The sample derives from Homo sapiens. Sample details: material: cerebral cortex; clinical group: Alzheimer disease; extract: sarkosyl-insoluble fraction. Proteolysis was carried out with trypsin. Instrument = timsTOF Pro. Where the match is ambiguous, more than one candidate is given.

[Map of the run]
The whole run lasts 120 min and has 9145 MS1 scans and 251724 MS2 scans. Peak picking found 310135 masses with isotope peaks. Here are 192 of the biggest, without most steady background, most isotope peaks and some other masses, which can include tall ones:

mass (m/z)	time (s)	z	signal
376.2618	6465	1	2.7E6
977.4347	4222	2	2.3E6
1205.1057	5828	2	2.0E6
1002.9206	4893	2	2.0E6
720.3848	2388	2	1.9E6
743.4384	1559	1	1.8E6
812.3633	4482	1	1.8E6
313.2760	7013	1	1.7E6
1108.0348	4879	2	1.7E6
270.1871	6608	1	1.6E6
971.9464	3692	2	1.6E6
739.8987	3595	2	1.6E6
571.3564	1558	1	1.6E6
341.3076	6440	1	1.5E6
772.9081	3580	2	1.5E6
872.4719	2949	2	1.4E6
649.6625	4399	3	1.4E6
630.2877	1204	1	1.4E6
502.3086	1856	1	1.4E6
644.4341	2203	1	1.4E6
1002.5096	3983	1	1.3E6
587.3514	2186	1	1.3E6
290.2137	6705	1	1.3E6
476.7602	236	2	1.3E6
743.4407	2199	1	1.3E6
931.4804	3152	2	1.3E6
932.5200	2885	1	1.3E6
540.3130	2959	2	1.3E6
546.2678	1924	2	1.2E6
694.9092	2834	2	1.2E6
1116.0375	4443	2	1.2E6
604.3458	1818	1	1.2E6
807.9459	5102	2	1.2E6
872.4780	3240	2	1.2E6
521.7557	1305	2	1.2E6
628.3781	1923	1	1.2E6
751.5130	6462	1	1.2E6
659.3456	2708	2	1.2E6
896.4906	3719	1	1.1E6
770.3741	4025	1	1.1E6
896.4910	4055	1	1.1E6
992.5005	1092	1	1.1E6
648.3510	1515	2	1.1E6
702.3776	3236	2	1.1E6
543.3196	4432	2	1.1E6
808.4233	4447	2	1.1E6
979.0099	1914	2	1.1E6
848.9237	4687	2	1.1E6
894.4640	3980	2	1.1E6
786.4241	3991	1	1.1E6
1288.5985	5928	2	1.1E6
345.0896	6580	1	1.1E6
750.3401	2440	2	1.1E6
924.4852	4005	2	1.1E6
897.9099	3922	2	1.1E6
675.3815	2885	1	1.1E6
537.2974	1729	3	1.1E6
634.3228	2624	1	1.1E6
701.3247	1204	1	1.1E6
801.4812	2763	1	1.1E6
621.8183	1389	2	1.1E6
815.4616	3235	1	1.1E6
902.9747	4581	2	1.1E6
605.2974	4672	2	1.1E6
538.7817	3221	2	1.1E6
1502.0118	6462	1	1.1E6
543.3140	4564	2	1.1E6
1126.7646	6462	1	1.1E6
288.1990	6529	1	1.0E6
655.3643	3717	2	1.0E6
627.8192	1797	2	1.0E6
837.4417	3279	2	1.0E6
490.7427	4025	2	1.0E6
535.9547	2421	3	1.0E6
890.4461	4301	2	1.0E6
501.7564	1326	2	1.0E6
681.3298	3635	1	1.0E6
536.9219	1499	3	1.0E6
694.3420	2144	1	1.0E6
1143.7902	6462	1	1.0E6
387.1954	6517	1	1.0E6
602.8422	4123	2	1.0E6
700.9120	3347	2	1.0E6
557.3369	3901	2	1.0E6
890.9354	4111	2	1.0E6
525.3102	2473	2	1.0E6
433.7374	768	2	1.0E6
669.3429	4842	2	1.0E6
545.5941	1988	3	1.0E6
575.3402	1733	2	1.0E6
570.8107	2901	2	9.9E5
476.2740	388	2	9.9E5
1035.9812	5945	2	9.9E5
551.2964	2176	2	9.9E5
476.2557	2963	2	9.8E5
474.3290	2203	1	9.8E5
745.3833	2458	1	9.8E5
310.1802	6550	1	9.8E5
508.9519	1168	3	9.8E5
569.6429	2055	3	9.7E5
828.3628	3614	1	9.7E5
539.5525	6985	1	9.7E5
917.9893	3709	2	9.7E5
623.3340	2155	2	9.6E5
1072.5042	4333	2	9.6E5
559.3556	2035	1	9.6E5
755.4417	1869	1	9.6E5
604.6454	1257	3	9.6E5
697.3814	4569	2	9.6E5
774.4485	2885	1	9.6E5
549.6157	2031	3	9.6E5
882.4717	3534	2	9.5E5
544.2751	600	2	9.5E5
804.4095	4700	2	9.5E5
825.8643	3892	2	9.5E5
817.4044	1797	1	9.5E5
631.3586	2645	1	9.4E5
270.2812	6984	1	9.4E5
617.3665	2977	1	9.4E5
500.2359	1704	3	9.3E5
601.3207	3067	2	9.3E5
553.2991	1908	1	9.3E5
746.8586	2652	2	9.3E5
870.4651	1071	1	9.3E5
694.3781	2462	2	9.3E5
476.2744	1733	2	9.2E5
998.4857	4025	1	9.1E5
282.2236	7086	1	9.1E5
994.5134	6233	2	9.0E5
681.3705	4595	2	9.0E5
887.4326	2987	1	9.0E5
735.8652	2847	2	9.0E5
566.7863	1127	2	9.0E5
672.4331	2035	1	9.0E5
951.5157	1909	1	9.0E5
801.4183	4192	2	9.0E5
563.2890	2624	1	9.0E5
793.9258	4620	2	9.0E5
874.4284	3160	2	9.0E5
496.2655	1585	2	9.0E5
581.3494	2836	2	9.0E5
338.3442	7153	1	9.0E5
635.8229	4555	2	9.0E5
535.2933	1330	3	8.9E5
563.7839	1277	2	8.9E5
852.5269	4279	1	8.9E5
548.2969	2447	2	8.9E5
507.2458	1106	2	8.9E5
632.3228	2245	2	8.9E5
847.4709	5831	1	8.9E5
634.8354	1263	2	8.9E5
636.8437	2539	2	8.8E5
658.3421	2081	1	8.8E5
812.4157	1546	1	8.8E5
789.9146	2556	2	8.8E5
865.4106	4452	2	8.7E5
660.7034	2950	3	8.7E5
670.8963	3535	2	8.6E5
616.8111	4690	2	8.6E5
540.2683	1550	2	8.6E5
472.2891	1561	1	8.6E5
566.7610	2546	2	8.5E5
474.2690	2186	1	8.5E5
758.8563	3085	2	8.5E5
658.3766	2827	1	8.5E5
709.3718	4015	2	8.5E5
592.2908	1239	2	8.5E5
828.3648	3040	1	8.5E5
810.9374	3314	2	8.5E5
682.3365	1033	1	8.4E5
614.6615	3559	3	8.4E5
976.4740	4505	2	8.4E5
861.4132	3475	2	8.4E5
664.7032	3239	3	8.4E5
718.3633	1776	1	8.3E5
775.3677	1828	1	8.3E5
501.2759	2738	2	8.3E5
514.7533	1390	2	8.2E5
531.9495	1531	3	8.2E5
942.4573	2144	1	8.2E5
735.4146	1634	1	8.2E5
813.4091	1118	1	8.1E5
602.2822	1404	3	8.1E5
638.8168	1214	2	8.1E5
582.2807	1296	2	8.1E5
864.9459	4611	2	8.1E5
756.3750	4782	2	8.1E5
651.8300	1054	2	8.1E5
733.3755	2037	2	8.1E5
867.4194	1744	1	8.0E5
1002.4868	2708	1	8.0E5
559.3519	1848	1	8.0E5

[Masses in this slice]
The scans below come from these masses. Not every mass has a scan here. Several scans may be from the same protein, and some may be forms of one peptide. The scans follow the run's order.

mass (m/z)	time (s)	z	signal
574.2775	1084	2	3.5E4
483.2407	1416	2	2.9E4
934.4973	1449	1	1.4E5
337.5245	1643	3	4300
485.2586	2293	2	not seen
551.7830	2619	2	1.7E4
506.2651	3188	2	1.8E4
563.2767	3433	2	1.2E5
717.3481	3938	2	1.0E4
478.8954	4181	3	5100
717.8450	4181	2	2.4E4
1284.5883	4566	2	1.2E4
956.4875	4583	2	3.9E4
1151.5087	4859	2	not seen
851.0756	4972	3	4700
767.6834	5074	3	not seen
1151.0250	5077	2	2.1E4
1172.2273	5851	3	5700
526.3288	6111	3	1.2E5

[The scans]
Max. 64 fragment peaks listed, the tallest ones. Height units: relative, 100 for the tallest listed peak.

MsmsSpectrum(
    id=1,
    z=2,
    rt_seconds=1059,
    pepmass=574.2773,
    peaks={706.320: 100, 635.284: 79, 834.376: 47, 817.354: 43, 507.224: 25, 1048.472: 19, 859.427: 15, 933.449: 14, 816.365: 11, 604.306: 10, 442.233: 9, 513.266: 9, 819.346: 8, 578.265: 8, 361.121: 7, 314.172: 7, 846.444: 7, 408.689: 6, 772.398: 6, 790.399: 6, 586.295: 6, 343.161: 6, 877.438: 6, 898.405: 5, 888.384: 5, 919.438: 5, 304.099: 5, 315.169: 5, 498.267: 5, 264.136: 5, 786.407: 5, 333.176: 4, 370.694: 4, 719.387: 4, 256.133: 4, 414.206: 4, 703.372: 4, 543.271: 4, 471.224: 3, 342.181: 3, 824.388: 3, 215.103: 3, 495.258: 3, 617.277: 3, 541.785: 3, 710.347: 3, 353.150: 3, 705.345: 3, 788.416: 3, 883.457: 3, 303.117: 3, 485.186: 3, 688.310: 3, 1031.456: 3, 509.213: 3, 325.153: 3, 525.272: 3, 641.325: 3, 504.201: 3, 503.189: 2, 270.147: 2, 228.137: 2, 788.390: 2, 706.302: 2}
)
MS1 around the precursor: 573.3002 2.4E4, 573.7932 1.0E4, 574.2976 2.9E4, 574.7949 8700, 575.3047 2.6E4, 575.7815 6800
Assigned peaks: y3 +EGK at 333.18, y4 +C[Propionamide] at 507.22, y5 +A at 578.27, y6 +G at 635.28, y7 +A at 706.32, y8 +Q at 834.38, y9 +V at 933.45, y10 +D at 1048.47, b2 +VD at 215.10, b3 +V at 314.17, b4 +Q at 442.23, b5 +A at 513.27, b7 +GA at 641.33, y3-H2O at 315.17, y6-H2O at 617.28, y7-H2O at 688.31, y8-H2O at 816.37, y8-NH3 at 817.35, y8-H2O++ at 408.69, y10-NH3 at 1031.46, b5-H2O at 495.26, internal-C[Propionamide]E at 304.10, internal-DVQ at 343.16, internal-C[Propionamide]EG at 361.12
Top candidate: VDVQAGAC[Propionamide]EGK
ID confidence: 0.99
Protein: Complement C4-B (C4B, P0C0L5) (or a close relative)

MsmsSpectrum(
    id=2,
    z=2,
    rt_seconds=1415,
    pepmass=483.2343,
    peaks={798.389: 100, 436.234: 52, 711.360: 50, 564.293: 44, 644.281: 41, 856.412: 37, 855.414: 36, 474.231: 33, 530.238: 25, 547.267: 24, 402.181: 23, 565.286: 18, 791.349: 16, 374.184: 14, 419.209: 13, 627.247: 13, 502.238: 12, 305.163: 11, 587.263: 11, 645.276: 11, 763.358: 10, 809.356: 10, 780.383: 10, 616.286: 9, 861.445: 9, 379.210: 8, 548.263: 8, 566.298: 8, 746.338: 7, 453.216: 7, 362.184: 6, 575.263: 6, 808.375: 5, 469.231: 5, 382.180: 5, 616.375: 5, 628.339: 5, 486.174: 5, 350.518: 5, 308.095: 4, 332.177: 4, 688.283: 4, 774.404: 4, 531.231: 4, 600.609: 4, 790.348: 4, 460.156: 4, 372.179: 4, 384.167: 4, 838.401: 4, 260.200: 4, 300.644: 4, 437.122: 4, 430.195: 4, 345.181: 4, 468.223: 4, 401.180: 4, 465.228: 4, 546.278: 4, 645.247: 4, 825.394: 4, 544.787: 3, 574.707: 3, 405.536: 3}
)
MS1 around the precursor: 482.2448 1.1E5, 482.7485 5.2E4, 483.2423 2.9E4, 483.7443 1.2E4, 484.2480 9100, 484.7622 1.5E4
Assigned peaks: no assignments
Top candidate: none found

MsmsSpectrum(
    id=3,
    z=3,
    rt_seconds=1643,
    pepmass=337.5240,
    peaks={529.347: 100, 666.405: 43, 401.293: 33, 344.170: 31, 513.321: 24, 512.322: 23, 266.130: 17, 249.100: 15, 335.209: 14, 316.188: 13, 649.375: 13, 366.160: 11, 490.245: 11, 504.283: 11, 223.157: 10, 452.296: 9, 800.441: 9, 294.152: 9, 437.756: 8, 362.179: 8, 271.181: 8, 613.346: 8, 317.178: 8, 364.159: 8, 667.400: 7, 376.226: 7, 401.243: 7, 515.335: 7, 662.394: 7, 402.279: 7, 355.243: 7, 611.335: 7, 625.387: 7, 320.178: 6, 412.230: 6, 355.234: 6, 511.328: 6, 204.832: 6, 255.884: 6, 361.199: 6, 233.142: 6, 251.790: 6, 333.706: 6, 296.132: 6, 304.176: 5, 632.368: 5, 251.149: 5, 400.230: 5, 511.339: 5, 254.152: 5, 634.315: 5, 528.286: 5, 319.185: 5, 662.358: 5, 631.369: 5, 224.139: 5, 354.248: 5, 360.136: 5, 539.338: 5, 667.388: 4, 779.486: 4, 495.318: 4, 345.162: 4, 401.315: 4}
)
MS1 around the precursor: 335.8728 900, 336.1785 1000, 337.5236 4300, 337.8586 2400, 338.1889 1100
Assigned peaks: y3 +LLR at 401.29, y4 +Q at 529.35, y5 +H at 666.41, y5++ at 333.71, y6 +L at 779.49, b3 +C[Propionamide]GL at 345.16, b6++ +HQL at 362.18, y2-NH3 at 271.18, y4-H2O at 511.34, y4-NH3 at 512.32, y5-NH3 at 649.38, internal-QLL at 355.23
Top candidate: C[Propionamide]GLHQLLR
ID confidence: 0.98
Protein: Complement C4-B (C4B, P0C0L5) (or a close relative)

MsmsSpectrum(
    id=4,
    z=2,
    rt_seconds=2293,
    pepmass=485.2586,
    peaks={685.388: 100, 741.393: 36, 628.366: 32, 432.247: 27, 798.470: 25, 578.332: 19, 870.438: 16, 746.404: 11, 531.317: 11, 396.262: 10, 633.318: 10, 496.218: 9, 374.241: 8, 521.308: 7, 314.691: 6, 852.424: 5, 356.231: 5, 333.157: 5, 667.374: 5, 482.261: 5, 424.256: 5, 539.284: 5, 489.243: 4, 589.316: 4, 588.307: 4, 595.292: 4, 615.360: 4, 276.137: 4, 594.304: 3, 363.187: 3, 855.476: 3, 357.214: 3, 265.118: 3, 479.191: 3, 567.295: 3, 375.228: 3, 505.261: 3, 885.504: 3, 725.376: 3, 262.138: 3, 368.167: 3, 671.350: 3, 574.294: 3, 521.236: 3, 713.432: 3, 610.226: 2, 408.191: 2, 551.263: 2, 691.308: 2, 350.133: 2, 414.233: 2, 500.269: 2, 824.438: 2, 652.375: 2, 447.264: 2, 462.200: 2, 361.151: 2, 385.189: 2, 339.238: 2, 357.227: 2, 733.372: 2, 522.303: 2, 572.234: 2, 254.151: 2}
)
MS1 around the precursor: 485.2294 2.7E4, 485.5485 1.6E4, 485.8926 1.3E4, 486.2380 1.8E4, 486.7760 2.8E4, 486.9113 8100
Assigned peaks: y3 +QVK at 374.24, y4 +F at 521.31, y5 +G at 578.33, y6 +Y at 741.39, y7 +E at 870.44, y3-H2O at 356.23, y3-NH3 at 357.21, y7-H2O at 852.42
Top candidate: VEYGFQVK
ID confidence: 0.95
Protein: Complement C4-B (C4B, P0C0L5) (or a close relative)

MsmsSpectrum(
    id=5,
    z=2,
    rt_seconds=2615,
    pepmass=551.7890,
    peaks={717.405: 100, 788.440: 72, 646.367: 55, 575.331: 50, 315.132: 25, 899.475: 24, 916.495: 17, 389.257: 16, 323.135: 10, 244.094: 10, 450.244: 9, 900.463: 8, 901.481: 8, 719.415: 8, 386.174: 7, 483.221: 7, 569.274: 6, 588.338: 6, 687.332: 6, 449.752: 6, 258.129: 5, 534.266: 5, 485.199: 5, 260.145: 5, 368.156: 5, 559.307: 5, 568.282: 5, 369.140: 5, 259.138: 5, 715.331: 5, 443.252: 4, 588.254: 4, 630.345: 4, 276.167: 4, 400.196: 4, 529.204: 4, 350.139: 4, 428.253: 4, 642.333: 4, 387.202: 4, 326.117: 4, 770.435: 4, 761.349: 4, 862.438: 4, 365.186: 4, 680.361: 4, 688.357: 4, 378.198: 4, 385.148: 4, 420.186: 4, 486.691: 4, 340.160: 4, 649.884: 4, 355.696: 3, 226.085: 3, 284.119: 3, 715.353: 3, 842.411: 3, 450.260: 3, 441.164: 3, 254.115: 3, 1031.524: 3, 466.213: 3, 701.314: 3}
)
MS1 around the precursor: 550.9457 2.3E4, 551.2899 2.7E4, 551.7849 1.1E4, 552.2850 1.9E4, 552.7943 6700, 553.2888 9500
Assigned peaks: y2 +TR at 276.17, y3 +L at 389.26, y4 +W at 575.33, y5 +A at 646.37, y6 +A at 717.41, y7 +A at 788.44, y8 +Q at 916.50, y9 +D at 1031.52, b3 +ADQ at 315.13, b4 +A at 386.17, y2-NH3 at 259.14, y7-H2O at 770.44, y8-NH3 at 899.48, y8-H2O++ at 449.75, y8-NH3++ at 450.24, b4-H2O at 368.16, b4-NH3 at 369.14, internal-DQ at 244.09, internal-AAAW at 400.20
Top candidate: ADQAAAWLTR
ID confidence: 0.99
Protein: Complement C4-B (C4B, P0C0L5)

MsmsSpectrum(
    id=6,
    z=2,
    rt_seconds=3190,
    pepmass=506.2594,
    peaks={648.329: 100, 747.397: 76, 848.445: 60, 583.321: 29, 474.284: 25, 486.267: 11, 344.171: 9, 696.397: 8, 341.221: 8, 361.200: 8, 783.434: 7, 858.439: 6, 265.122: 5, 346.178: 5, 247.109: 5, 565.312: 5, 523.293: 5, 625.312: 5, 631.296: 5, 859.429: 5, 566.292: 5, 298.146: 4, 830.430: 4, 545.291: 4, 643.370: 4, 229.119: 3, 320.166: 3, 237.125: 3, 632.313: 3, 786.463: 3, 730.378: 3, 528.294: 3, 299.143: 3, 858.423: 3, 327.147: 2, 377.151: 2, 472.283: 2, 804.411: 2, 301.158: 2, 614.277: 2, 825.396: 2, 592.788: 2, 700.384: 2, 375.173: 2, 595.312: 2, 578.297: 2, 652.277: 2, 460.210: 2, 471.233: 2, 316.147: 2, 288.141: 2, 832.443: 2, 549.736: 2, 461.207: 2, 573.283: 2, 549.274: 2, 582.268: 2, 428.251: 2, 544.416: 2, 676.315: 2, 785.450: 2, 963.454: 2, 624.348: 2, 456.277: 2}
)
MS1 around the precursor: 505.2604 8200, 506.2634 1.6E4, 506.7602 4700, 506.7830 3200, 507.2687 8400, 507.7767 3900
Assigned peaks: y2 +WR at 361.20, y3 +I at 474.28, y4 +C[Propionamide] at 648.33, y5 +V at 747.40, y6 +T at 848.45, b2 +YT at 265.12, y2-NH3 at 344.17, y4-NH3 at 631.30, y5-NH3 at 730.38, y6-H2O at 830.43, b2-H2O at 247.11, b3-H2O at 346.18, a2 at 237.13, internal-C[Propionamide]I at 288.14, internal-TVC[Propionamide] at 375.17, internal-VC[Propionamide]IW at 573.28
Top candidate: YTVC[Propionamide]IWR
ID confidence: 0.99
Protein: Complement C4-B (C4B, P0C0L5) (or a close relative)

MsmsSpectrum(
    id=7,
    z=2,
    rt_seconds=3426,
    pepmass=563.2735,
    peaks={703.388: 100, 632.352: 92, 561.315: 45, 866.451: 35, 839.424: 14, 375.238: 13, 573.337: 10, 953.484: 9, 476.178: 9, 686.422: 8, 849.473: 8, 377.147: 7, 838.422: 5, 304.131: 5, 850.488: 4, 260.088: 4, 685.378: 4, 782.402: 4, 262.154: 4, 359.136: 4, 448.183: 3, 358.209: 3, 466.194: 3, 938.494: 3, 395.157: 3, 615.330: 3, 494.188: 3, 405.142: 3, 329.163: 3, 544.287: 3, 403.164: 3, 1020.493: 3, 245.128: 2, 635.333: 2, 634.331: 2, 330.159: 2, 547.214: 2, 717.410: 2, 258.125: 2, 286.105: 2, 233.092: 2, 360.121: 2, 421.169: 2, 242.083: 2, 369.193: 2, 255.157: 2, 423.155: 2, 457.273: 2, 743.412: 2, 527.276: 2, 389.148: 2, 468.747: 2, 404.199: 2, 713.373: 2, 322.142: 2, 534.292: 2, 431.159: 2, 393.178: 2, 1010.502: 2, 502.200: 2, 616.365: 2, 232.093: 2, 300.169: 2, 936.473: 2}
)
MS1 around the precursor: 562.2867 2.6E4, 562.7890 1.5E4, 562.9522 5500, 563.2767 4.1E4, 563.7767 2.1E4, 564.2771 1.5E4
Assigned peaks: y2 +SR at 262.15, y3 +L at 375.24, y4 +W at 561.32, y5 +A at 632.35, y6 +A at 703.39, y7 +Y at 866.45, y8 +S at 953.48, y9 +G at 1010.50, b3 +DGS at 260.09, b4 +Y at 423.16, b5 +A at 494.19, y2-NH3 at 245.13, y3-NH3 at 358.21, y4-NH3 at 544.29, y5-NH3 at 615.33, y6-H2O at 685.38, b4-H2O at 405.14, b5-H2O at 476.18, b6-H2O at 547.21, a3 at 232.09, a4 at 395.16, a5 at 466.19, internal-AW at 258.13, internal-WL at 300.17, internal-SYA-H2O at 304.13, internal-SYA at 322.14, internal-AAW at 329.16, internal-SYAA at 393.18
Top candidate: DGSYAAWLSR
ID confidence: 0.99
Protein: Complement C4-B (C4B, P0C0L5) (or a close relative)

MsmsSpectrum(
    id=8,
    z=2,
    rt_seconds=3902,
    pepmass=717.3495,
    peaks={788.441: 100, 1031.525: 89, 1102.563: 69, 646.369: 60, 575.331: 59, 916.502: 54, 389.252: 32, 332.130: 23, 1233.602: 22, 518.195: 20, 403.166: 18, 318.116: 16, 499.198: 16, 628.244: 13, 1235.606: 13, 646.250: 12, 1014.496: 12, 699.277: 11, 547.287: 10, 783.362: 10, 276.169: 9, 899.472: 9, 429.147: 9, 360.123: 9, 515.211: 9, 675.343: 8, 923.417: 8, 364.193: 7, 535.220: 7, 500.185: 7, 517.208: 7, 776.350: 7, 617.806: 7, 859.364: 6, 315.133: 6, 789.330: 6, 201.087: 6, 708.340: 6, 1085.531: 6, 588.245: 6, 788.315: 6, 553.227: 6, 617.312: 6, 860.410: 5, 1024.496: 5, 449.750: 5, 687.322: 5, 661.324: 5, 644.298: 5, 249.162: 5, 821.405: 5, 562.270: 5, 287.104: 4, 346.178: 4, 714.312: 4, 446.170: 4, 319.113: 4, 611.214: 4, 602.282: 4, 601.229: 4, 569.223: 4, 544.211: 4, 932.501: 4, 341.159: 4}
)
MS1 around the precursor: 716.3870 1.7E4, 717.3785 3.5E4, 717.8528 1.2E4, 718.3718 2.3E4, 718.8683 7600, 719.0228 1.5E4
Against scan 5, the neutral mass is about 331.12 Da heavier. The peaks in common include scan 5's y2, y3, y4, y5, y7, y8 and y9. Shifted by that mass: scan 5's b3 to 646.25 (b6 here).
Assigned peaks: y2 +TR at 276.17, y3 +L at 389.25, y4 +W at 575.33, y5 +A at 646.37, y7 +AA at 788.44, y8 +Q at 916.50, y9 +D at 1031.53, y10 +A at 1102.56, y11 +M at 1233.60, y11++ at 617.31, b2 +AE at 201.09, b3 +M at 332.13, b4 +A at 403.17, b5 +D at 518.20, b6 +Q at 646.25, b8 +AA at 788.32, b9 +A at 859.36, y8-NH3 at 899.47, y8-H2O++ at 449.75, y9-NH3 at 1014.50, y10-NH3 at 1085.53, b5-H2O at 500.19, b6-H2O at 628.24, b7-H2O at 699.28, precursor-H2O++ at 708.34, internal-ADQ at 315.13, internal-MADQ at 446.17
Top candidate: AEMADQAAAWLTR
ID confidence: 0.99
Protein: Complement C4-B (C4B, P0C0L5)

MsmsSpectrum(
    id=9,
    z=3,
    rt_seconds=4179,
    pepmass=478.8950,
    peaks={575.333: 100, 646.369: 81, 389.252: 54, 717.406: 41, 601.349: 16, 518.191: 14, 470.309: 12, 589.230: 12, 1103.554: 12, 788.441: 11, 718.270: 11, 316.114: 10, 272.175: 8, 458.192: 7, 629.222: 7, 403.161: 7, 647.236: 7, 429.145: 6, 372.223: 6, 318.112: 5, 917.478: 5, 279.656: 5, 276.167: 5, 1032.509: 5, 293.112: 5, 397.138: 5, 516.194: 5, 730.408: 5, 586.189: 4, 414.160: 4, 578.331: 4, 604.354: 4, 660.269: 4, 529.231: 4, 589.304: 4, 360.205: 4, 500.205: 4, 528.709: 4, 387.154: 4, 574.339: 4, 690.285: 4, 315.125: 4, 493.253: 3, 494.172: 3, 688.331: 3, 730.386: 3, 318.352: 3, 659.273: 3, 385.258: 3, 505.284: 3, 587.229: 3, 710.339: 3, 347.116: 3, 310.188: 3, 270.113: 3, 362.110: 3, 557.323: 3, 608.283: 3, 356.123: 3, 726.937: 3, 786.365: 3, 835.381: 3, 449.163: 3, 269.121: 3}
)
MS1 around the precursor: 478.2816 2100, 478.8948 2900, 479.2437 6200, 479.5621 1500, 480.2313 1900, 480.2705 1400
Compared with scan 8, the neutral mass is about 0.98 Da heavier. Shared peaks include scan 8's b4, b5, y2, y3, y4, y5 and y7. Moved by the same mass: that scan's b6 to 647.24, y8 to 917.48, y9 to 1032.51, y10 to 1103.55.
Assigned peaks: y2 +TR at 276.17, y3 +L at 389.25, y4 +W at 575.33, y5 +A at 646.37, y6 +A at 717.41, y7 +A at 788.44, y8 +Q[Deamidated] at 917.48, y9 +D at 1032.51, y10 +A at 1103.55, b4 at 403.16, b5 +D at 518.19, b6 +Q[Deamidated] at 647.24, b7 +A at 718.27, y3-NH3 at 372.22, y4-H2O at 557.32, y4-NH3++ at 279.66, b6-H2O at 629.22, internal-ADQ[Deamidated] at 316.11, internal-MAD at 318.11, internal-ADQ[Deamidated]A at 387.15
Top candidate: AEMADQ[Deamidated]AAAWLTR
ID confidence: 0.99
Protein: Complement C4-B (C4B, P0C0L5)

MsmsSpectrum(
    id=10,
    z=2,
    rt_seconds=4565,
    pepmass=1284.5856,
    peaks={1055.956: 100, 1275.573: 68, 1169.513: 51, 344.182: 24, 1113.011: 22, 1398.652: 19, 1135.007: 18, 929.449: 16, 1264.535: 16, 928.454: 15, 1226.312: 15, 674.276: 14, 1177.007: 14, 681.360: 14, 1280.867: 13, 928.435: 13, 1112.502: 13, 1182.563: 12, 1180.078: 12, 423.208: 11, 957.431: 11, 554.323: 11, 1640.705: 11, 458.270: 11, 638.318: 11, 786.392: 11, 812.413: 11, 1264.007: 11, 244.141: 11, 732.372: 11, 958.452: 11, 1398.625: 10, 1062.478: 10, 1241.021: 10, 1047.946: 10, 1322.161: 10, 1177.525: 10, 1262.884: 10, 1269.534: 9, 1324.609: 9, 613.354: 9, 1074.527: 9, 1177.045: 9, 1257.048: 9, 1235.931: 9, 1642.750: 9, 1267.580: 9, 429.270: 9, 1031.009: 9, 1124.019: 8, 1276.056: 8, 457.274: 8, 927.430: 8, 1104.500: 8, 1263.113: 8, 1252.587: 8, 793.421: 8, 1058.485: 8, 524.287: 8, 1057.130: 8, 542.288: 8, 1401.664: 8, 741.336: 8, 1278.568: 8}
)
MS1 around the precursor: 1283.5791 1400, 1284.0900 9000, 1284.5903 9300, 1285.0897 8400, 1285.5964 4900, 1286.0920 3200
Assigned peaks: y4 at 524.29, y5 +N at 638.32, y8 +GDF at 957.43, y10 +PD at 1169.51, y14 at 1640.71, y19++ at 1055.96, y20++ +I at 1112.50, y21++ +E at 1177.01, b3 +TLE at 344.18, b4 +I at 457.27, b5 +P at 554.32, b8 +GNS at 812.41, b9 +D at 927.43, b13 at 1398.65, b12-H2O at 1267.58, a4 at 429.27, precursor-NH3++ at 1275.57, b9 iso1 at 928.44, y20++ iso1 at 1113.01
Top candidate: TLEIPGNSDPNM[Oxidation]IPDGDFNSYVR at M+1
ID confidence: 0.80
Not ruled out: anything else 0.20
Protein: Complement C4-B (C4B, P0C0L5) (or a close relative), if the peptide is right

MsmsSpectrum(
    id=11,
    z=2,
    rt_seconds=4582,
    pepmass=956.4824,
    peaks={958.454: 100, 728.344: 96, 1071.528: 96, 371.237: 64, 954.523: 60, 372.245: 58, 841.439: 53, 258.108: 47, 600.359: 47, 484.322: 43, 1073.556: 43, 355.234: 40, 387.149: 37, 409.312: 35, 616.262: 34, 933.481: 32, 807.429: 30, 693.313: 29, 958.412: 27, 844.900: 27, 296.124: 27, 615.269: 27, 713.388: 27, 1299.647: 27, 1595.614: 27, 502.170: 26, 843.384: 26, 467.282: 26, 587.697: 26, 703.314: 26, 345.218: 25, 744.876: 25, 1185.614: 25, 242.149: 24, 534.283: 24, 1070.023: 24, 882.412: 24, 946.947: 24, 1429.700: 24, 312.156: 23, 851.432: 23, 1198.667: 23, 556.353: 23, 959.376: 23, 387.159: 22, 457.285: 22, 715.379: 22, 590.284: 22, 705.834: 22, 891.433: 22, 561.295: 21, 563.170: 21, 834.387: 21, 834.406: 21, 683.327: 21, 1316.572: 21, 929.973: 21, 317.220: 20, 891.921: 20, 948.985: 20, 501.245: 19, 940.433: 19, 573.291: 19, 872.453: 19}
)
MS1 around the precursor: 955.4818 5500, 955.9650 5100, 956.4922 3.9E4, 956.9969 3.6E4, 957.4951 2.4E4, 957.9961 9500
Assigned peaks: y3 +PVR at 371.24, y4 +I at 484.32, y8 at 958.45, y9 +I at 1071.53, y11 +DL at 1299.65, y14++ +QEE at 843.38, b3 +ILQ at 355.23, b6 +EED at 728.34, b7 +L at 841.44, b8 +I at 954.52, y8-H2O at 940.43, y12-H2O++ at 705.83, y14-H2O++ at 834.39, y15-NH3++ at 891.43, internal-QEE at 387.15
Top candidate: ILQEEDLIDEDDIPVR
ID confidence: 0.99
Protein: Complement C4-B (C4B, P0C0L5) (or a close relative)

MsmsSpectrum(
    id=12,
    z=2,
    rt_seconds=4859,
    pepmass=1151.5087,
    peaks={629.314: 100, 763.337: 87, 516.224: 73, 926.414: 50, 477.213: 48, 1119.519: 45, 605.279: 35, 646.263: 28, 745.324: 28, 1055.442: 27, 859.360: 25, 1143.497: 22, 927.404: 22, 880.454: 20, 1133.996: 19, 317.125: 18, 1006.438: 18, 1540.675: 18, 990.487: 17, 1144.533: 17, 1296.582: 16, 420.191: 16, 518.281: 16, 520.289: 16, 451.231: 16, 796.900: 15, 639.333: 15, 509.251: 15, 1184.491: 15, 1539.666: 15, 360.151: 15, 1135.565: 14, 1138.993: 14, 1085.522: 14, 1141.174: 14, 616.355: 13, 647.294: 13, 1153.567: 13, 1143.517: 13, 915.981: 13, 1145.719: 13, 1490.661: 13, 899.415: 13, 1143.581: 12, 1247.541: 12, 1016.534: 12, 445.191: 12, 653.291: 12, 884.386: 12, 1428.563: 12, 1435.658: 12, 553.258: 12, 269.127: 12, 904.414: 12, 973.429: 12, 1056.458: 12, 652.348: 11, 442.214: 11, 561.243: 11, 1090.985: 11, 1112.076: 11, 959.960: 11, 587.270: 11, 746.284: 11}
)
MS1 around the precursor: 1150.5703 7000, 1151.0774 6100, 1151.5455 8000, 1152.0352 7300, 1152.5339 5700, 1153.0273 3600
Assigned peaks: y3 +C[Propionamide]QV at 420.19, y4 +G at 477.21, y5 +Q at 605.28, y7 +GT at 763.34, y8 +Y at 926.41, y9 +E at 1055.44, y11 +LQ at 1296.58, b3 +AAC[Propionamide] at 317.13, b5 +AQ at 516.22, b6 +L at 629.31, b8 +N[Deamidated]D at 859.36, b9 +F at 1006.44, b10 +L at 1119.52, b13 +QEY at 1539.67, y7-H2O at 745.32, y13-H2O at 1540.68
Top candidate: AAC[Propionamide]AQLN[Deamidated]DFLQEYGTQGC[Propionamide]QV
ID confidence: 0.95
Protein: Complement C4-B (C4B, P0C0L5) (or a close relative)

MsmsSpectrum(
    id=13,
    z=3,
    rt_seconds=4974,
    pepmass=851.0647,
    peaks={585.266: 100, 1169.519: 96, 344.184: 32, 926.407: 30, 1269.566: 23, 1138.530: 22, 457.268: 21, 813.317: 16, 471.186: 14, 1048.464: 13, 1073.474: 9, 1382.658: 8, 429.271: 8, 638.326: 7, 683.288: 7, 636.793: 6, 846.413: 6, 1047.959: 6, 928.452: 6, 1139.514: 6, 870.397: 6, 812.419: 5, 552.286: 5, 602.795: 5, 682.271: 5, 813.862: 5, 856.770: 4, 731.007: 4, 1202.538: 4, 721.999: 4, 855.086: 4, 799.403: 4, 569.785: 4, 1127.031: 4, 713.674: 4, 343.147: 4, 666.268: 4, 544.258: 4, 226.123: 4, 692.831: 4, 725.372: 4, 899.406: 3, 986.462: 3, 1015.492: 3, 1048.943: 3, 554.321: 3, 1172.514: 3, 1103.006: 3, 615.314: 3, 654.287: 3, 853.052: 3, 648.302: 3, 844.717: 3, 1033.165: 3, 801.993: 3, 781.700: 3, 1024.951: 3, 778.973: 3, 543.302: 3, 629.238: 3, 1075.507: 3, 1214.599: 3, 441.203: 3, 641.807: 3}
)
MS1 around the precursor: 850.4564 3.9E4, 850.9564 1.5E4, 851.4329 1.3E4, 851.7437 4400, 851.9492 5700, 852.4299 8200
Assigned peaks: y5 at 638.33, y10 at 1169.52, y10++ at 585.27, y11++ +I at 641.81, y15++ at 870.40, y19++ at 1047.96, b3 +TLE at 344.18, b4 +I at 457.27, b5 +P at 554.32, b7 +GN at 725.37, b8 +S at 812.42, b11 +DPN at 1138.53, b12 +M at 1269.57, b13 +I at 1382.66, a4 at 429.27, internal-PGNSD at 471.19, y19++ iso1 at 1048.46
Top candidate: TLEIPGNSDPNMIPDGDFNSYVR
ID confidence: 0.90
Protein: Complement C4-B (C4B, P0C0L5) (or a close relative)

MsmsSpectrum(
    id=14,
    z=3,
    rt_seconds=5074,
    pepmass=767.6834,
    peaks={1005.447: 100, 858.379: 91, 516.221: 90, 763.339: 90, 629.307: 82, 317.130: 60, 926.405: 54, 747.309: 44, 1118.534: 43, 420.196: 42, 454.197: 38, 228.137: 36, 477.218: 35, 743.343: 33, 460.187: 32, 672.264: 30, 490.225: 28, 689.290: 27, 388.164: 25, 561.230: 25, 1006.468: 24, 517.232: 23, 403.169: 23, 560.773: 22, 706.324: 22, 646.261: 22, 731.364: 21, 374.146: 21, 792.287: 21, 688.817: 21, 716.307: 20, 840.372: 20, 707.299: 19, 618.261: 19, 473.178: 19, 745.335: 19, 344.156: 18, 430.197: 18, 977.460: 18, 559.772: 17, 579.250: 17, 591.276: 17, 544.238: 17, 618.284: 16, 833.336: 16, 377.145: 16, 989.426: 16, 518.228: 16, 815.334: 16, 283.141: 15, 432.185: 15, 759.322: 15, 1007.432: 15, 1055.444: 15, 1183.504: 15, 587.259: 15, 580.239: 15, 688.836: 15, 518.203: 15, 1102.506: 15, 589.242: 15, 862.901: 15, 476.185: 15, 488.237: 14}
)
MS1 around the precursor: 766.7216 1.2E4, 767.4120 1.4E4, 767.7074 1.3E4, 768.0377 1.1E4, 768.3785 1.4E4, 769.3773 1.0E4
Compared with scan 12, the neutral mass is about 0.97 Da lighter. Shared peaks include scan 12's b3, b5, b6, y3, y4, y7, y8 and y9. Shifted by that mass: that scan's b8 to 858.38, b9 to 1005.45, b10 to 1118.53.
Assigned peaks: y3 +C[Propionamide]QV at 420.20, y4 +G at 477.22, y6 +TQ at 706.32, y7 +G at 763.34, y8 +Y at 926.41, y9 +E at 1055.44, y10 +Q at 1183.50, b3 +AAC[Propionamide] at 317.13, b4 +A at 388.16, b5 +Q at 516.22, b6 +L at 629.31, b7 +N at 743.34, b8 +D at 858.38, b9 +F at 1005.45, b10 +L at 1118.53, y3-NH3 at 403.17, y4-NH3 at 460.19, y6-NH3 at 689.29, y7-H2O at 745.34, b8-H2O at 840.37, internal-GTQG at 344.16, internal-NDF at 377.15
Top candidate: AAC[Propionamide]AQLNDFLQEYGTQGC[Propionamide]QV
ID confidence: 0.99
Protein: Complement C4-B (C4B, P0C0L5) (or a close relative)

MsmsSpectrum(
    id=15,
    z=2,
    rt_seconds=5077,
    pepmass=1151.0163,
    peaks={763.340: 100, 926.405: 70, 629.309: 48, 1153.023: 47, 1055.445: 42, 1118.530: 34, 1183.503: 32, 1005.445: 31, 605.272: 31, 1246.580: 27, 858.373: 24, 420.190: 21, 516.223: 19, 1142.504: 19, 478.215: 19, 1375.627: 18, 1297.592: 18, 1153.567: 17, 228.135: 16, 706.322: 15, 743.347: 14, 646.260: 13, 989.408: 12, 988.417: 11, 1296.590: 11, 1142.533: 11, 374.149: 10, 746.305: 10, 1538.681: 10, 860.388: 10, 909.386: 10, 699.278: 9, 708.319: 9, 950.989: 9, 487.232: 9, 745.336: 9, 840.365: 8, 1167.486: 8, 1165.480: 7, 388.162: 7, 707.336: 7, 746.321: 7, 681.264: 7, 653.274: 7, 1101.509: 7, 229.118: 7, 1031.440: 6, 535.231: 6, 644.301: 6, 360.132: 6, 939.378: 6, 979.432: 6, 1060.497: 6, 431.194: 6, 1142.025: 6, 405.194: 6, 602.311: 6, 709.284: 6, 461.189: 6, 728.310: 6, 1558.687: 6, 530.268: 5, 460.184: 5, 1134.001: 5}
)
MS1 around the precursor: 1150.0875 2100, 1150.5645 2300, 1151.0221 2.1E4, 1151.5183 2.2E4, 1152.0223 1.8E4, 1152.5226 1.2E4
Same neutral mass as scan 14, in a different charge state and at about the same time. Shared peaks include that scan's b9, b10, y3, y6, y7, y8, y9 and y10.
Assigned peaks: y3 +C[Propionamide]QV at 420.19, y5 +QG at 605.27, y6 +T at 706.32, y7 +G at 763.34, y8 +Y at 926.41, y9 +E at 1055.45, y10 +Q at 1183.50, y11 +L at 1296.59, y13 +DF at 1558.69, b4 at 388.16, b5 +Q at 516.22, b6 +L at 629.31, b7 +N at 743.35, b8 +D at 858.37, b9 +F at 1005.45, b10 +L at 1118.53, b11 +Q at 1246.58, b12 +E at 1375.63, b13 +Y at 1538.68, y2-H2O at 228.14, y2-NH3 at 229.12, y4-NH3 at 460.18, y7-H2O at 745.34, y7-NH3 at 746.32, y8-NH3 at 909.39, y10-H2O at 1165.48, b8-H2O at 840.37, b9-NH3 at 988.42, b10-NH3 at 1101.51, precursor-H2O++ at 1142.03, precursor-NH3++ at 1142.50, internal-QGC[Propionamide] at 360.13, internal-C[Propionamide]AQ at 374.15, internal-C[Propionamide]AQL at 487.23, precursor-H2O++ iso1 at 1142.53
Top candidate: AAC[Propionamide]AQLNDFLQEYGTQGC[Propionamide]QV
ID confidence: 0.99
Protein: Complement C4-B (C4B, P0C0L5) (or a close relative)

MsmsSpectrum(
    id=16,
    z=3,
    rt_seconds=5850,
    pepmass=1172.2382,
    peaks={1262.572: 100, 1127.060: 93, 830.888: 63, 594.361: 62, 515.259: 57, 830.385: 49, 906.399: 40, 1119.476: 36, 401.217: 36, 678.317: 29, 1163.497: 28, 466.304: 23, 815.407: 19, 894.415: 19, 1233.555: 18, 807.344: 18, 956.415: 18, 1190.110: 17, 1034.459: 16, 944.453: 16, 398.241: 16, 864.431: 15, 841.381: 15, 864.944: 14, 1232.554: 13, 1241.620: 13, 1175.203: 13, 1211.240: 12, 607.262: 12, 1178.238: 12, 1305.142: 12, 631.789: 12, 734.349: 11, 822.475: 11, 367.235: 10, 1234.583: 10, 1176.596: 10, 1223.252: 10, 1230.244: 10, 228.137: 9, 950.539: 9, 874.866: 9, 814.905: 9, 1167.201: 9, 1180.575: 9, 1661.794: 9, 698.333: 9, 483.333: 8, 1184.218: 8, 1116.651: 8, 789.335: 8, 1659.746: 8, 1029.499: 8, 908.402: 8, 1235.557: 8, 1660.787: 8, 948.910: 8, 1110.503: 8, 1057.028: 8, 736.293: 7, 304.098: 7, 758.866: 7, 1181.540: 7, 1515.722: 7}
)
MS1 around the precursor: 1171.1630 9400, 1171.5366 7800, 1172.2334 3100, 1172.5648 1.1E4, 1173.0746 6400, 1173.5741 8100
Assigned peaks: y3 +PER at 401.22, y4 +N at 515.26, y5 +Y at 678.32, y6 +Y at 841.38, y7 +D at 956.42, y8 +Y at 1119.48, y9 +L at 1232.55, y14 at 1659.75, y14++ at 830.39, y15++ +Q at 894.42, y20++ at 1127.06, y21++ +V at 1176.60, y23++ +QE at 1305.14, b2 +EC[Propionamide] at 304.10, b5 +VGF at 607.26, b6 +E at 736.29, b7 +A at 807.34, b8 +V at 906.40, b9 +Q at 1034.46, b10 +E at 1163.50, b11 +V at 1262.57, b14 +PVG at 1515.72, b7-H2O at 789.34, a11 at 1234.58, internal-PVGL at 367.24, internal-GLVQ at 398.24, internal-PVGLV at 466.30, internal-PVGLVQ at 594.36, y14++ iso1 at 830.89, y9 iso1 at 1233.56
Top candidate: EC[Propionamide]VGFEAVQEVPVGLVQPASATLYDYYNPER
ID confidence: 0.98
Protein: Complement C4-B (C4B, P0C0L5) (or a close relative)

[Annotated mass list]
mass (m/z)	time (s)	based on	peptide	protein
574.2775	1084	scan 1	VDVQAGAC[Propionamide]EGK	C4B (or a close relative)
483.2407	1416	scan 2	unknown	-
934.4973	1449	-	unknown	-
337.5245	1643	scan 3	C[Propionamide]GLHQLLR	C4B (or a close relative)
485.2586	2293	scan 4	VEYGFQVK	C4B (or a close relative)
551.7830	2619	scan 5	ADQAAAWLTR	C4B
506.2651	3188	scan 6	YTVC[Propionamide]IWR	C4B (or a close relative)
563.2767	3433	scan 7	DGSYAAWLSR	C4B (or a close relative)
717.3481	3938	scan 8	AEMADQAAAWLTR	C4B
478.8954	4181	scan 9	AEMADQ[Deamidated]AAAWLTR	C4B
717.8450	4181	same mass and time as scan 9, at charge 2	AEMADQ[Deamidated]AAAWLTR	C4B
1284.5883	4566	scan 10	TLEIPGNSDPNM[Oxidation]IPDGDFNSYVR at M+1 (uncertain)	C4B (or a close relative), if the peptide is right
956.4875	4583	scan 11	ILQEEDLIDEDDIPVR	C4B (or a close relative)
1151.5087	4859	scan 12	AAC[Propionamide]AQLN[Deamidated]DFLQEYGTQGC[Propionamide]QV	C4B (or a close relative)
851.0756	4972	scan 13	TLEIPGNSDPNMIPDGDFNSYVR	C4B (or a close relative)
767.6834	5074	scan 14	AAC[Propionamide]AQLNDFLQEYGTQGC[Propionamide]QV	C4B (or a close relative)
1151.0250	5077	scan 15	AAC[Propionamide]AQLNDFLQEYGTQGC[Propionamide]QV	C4B (or a close relative)
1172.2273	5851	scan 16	EC[Propionamide]VGFEAVQEVPVGLVQPASATLYDYYNPER	C4B (or a close relative)
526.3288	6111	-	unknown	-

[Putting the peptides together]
- Scans 1, 3, 4, 5, 6, 7, 8, 9, 11, 12, 13, 14, 15 and 16: 11 peptides of Complement C4-B (C4B, P0C0L5). These scans cover residues 97-104, 560-570, 760-775, 957-979, 1063-1072, 1279-1291, 1468-1474, 1534-1564, 1623-1630 and 1725-1744 of its 1744 residues. 9 of the peptides could also come from a close relative. Scan 10 may belong here too.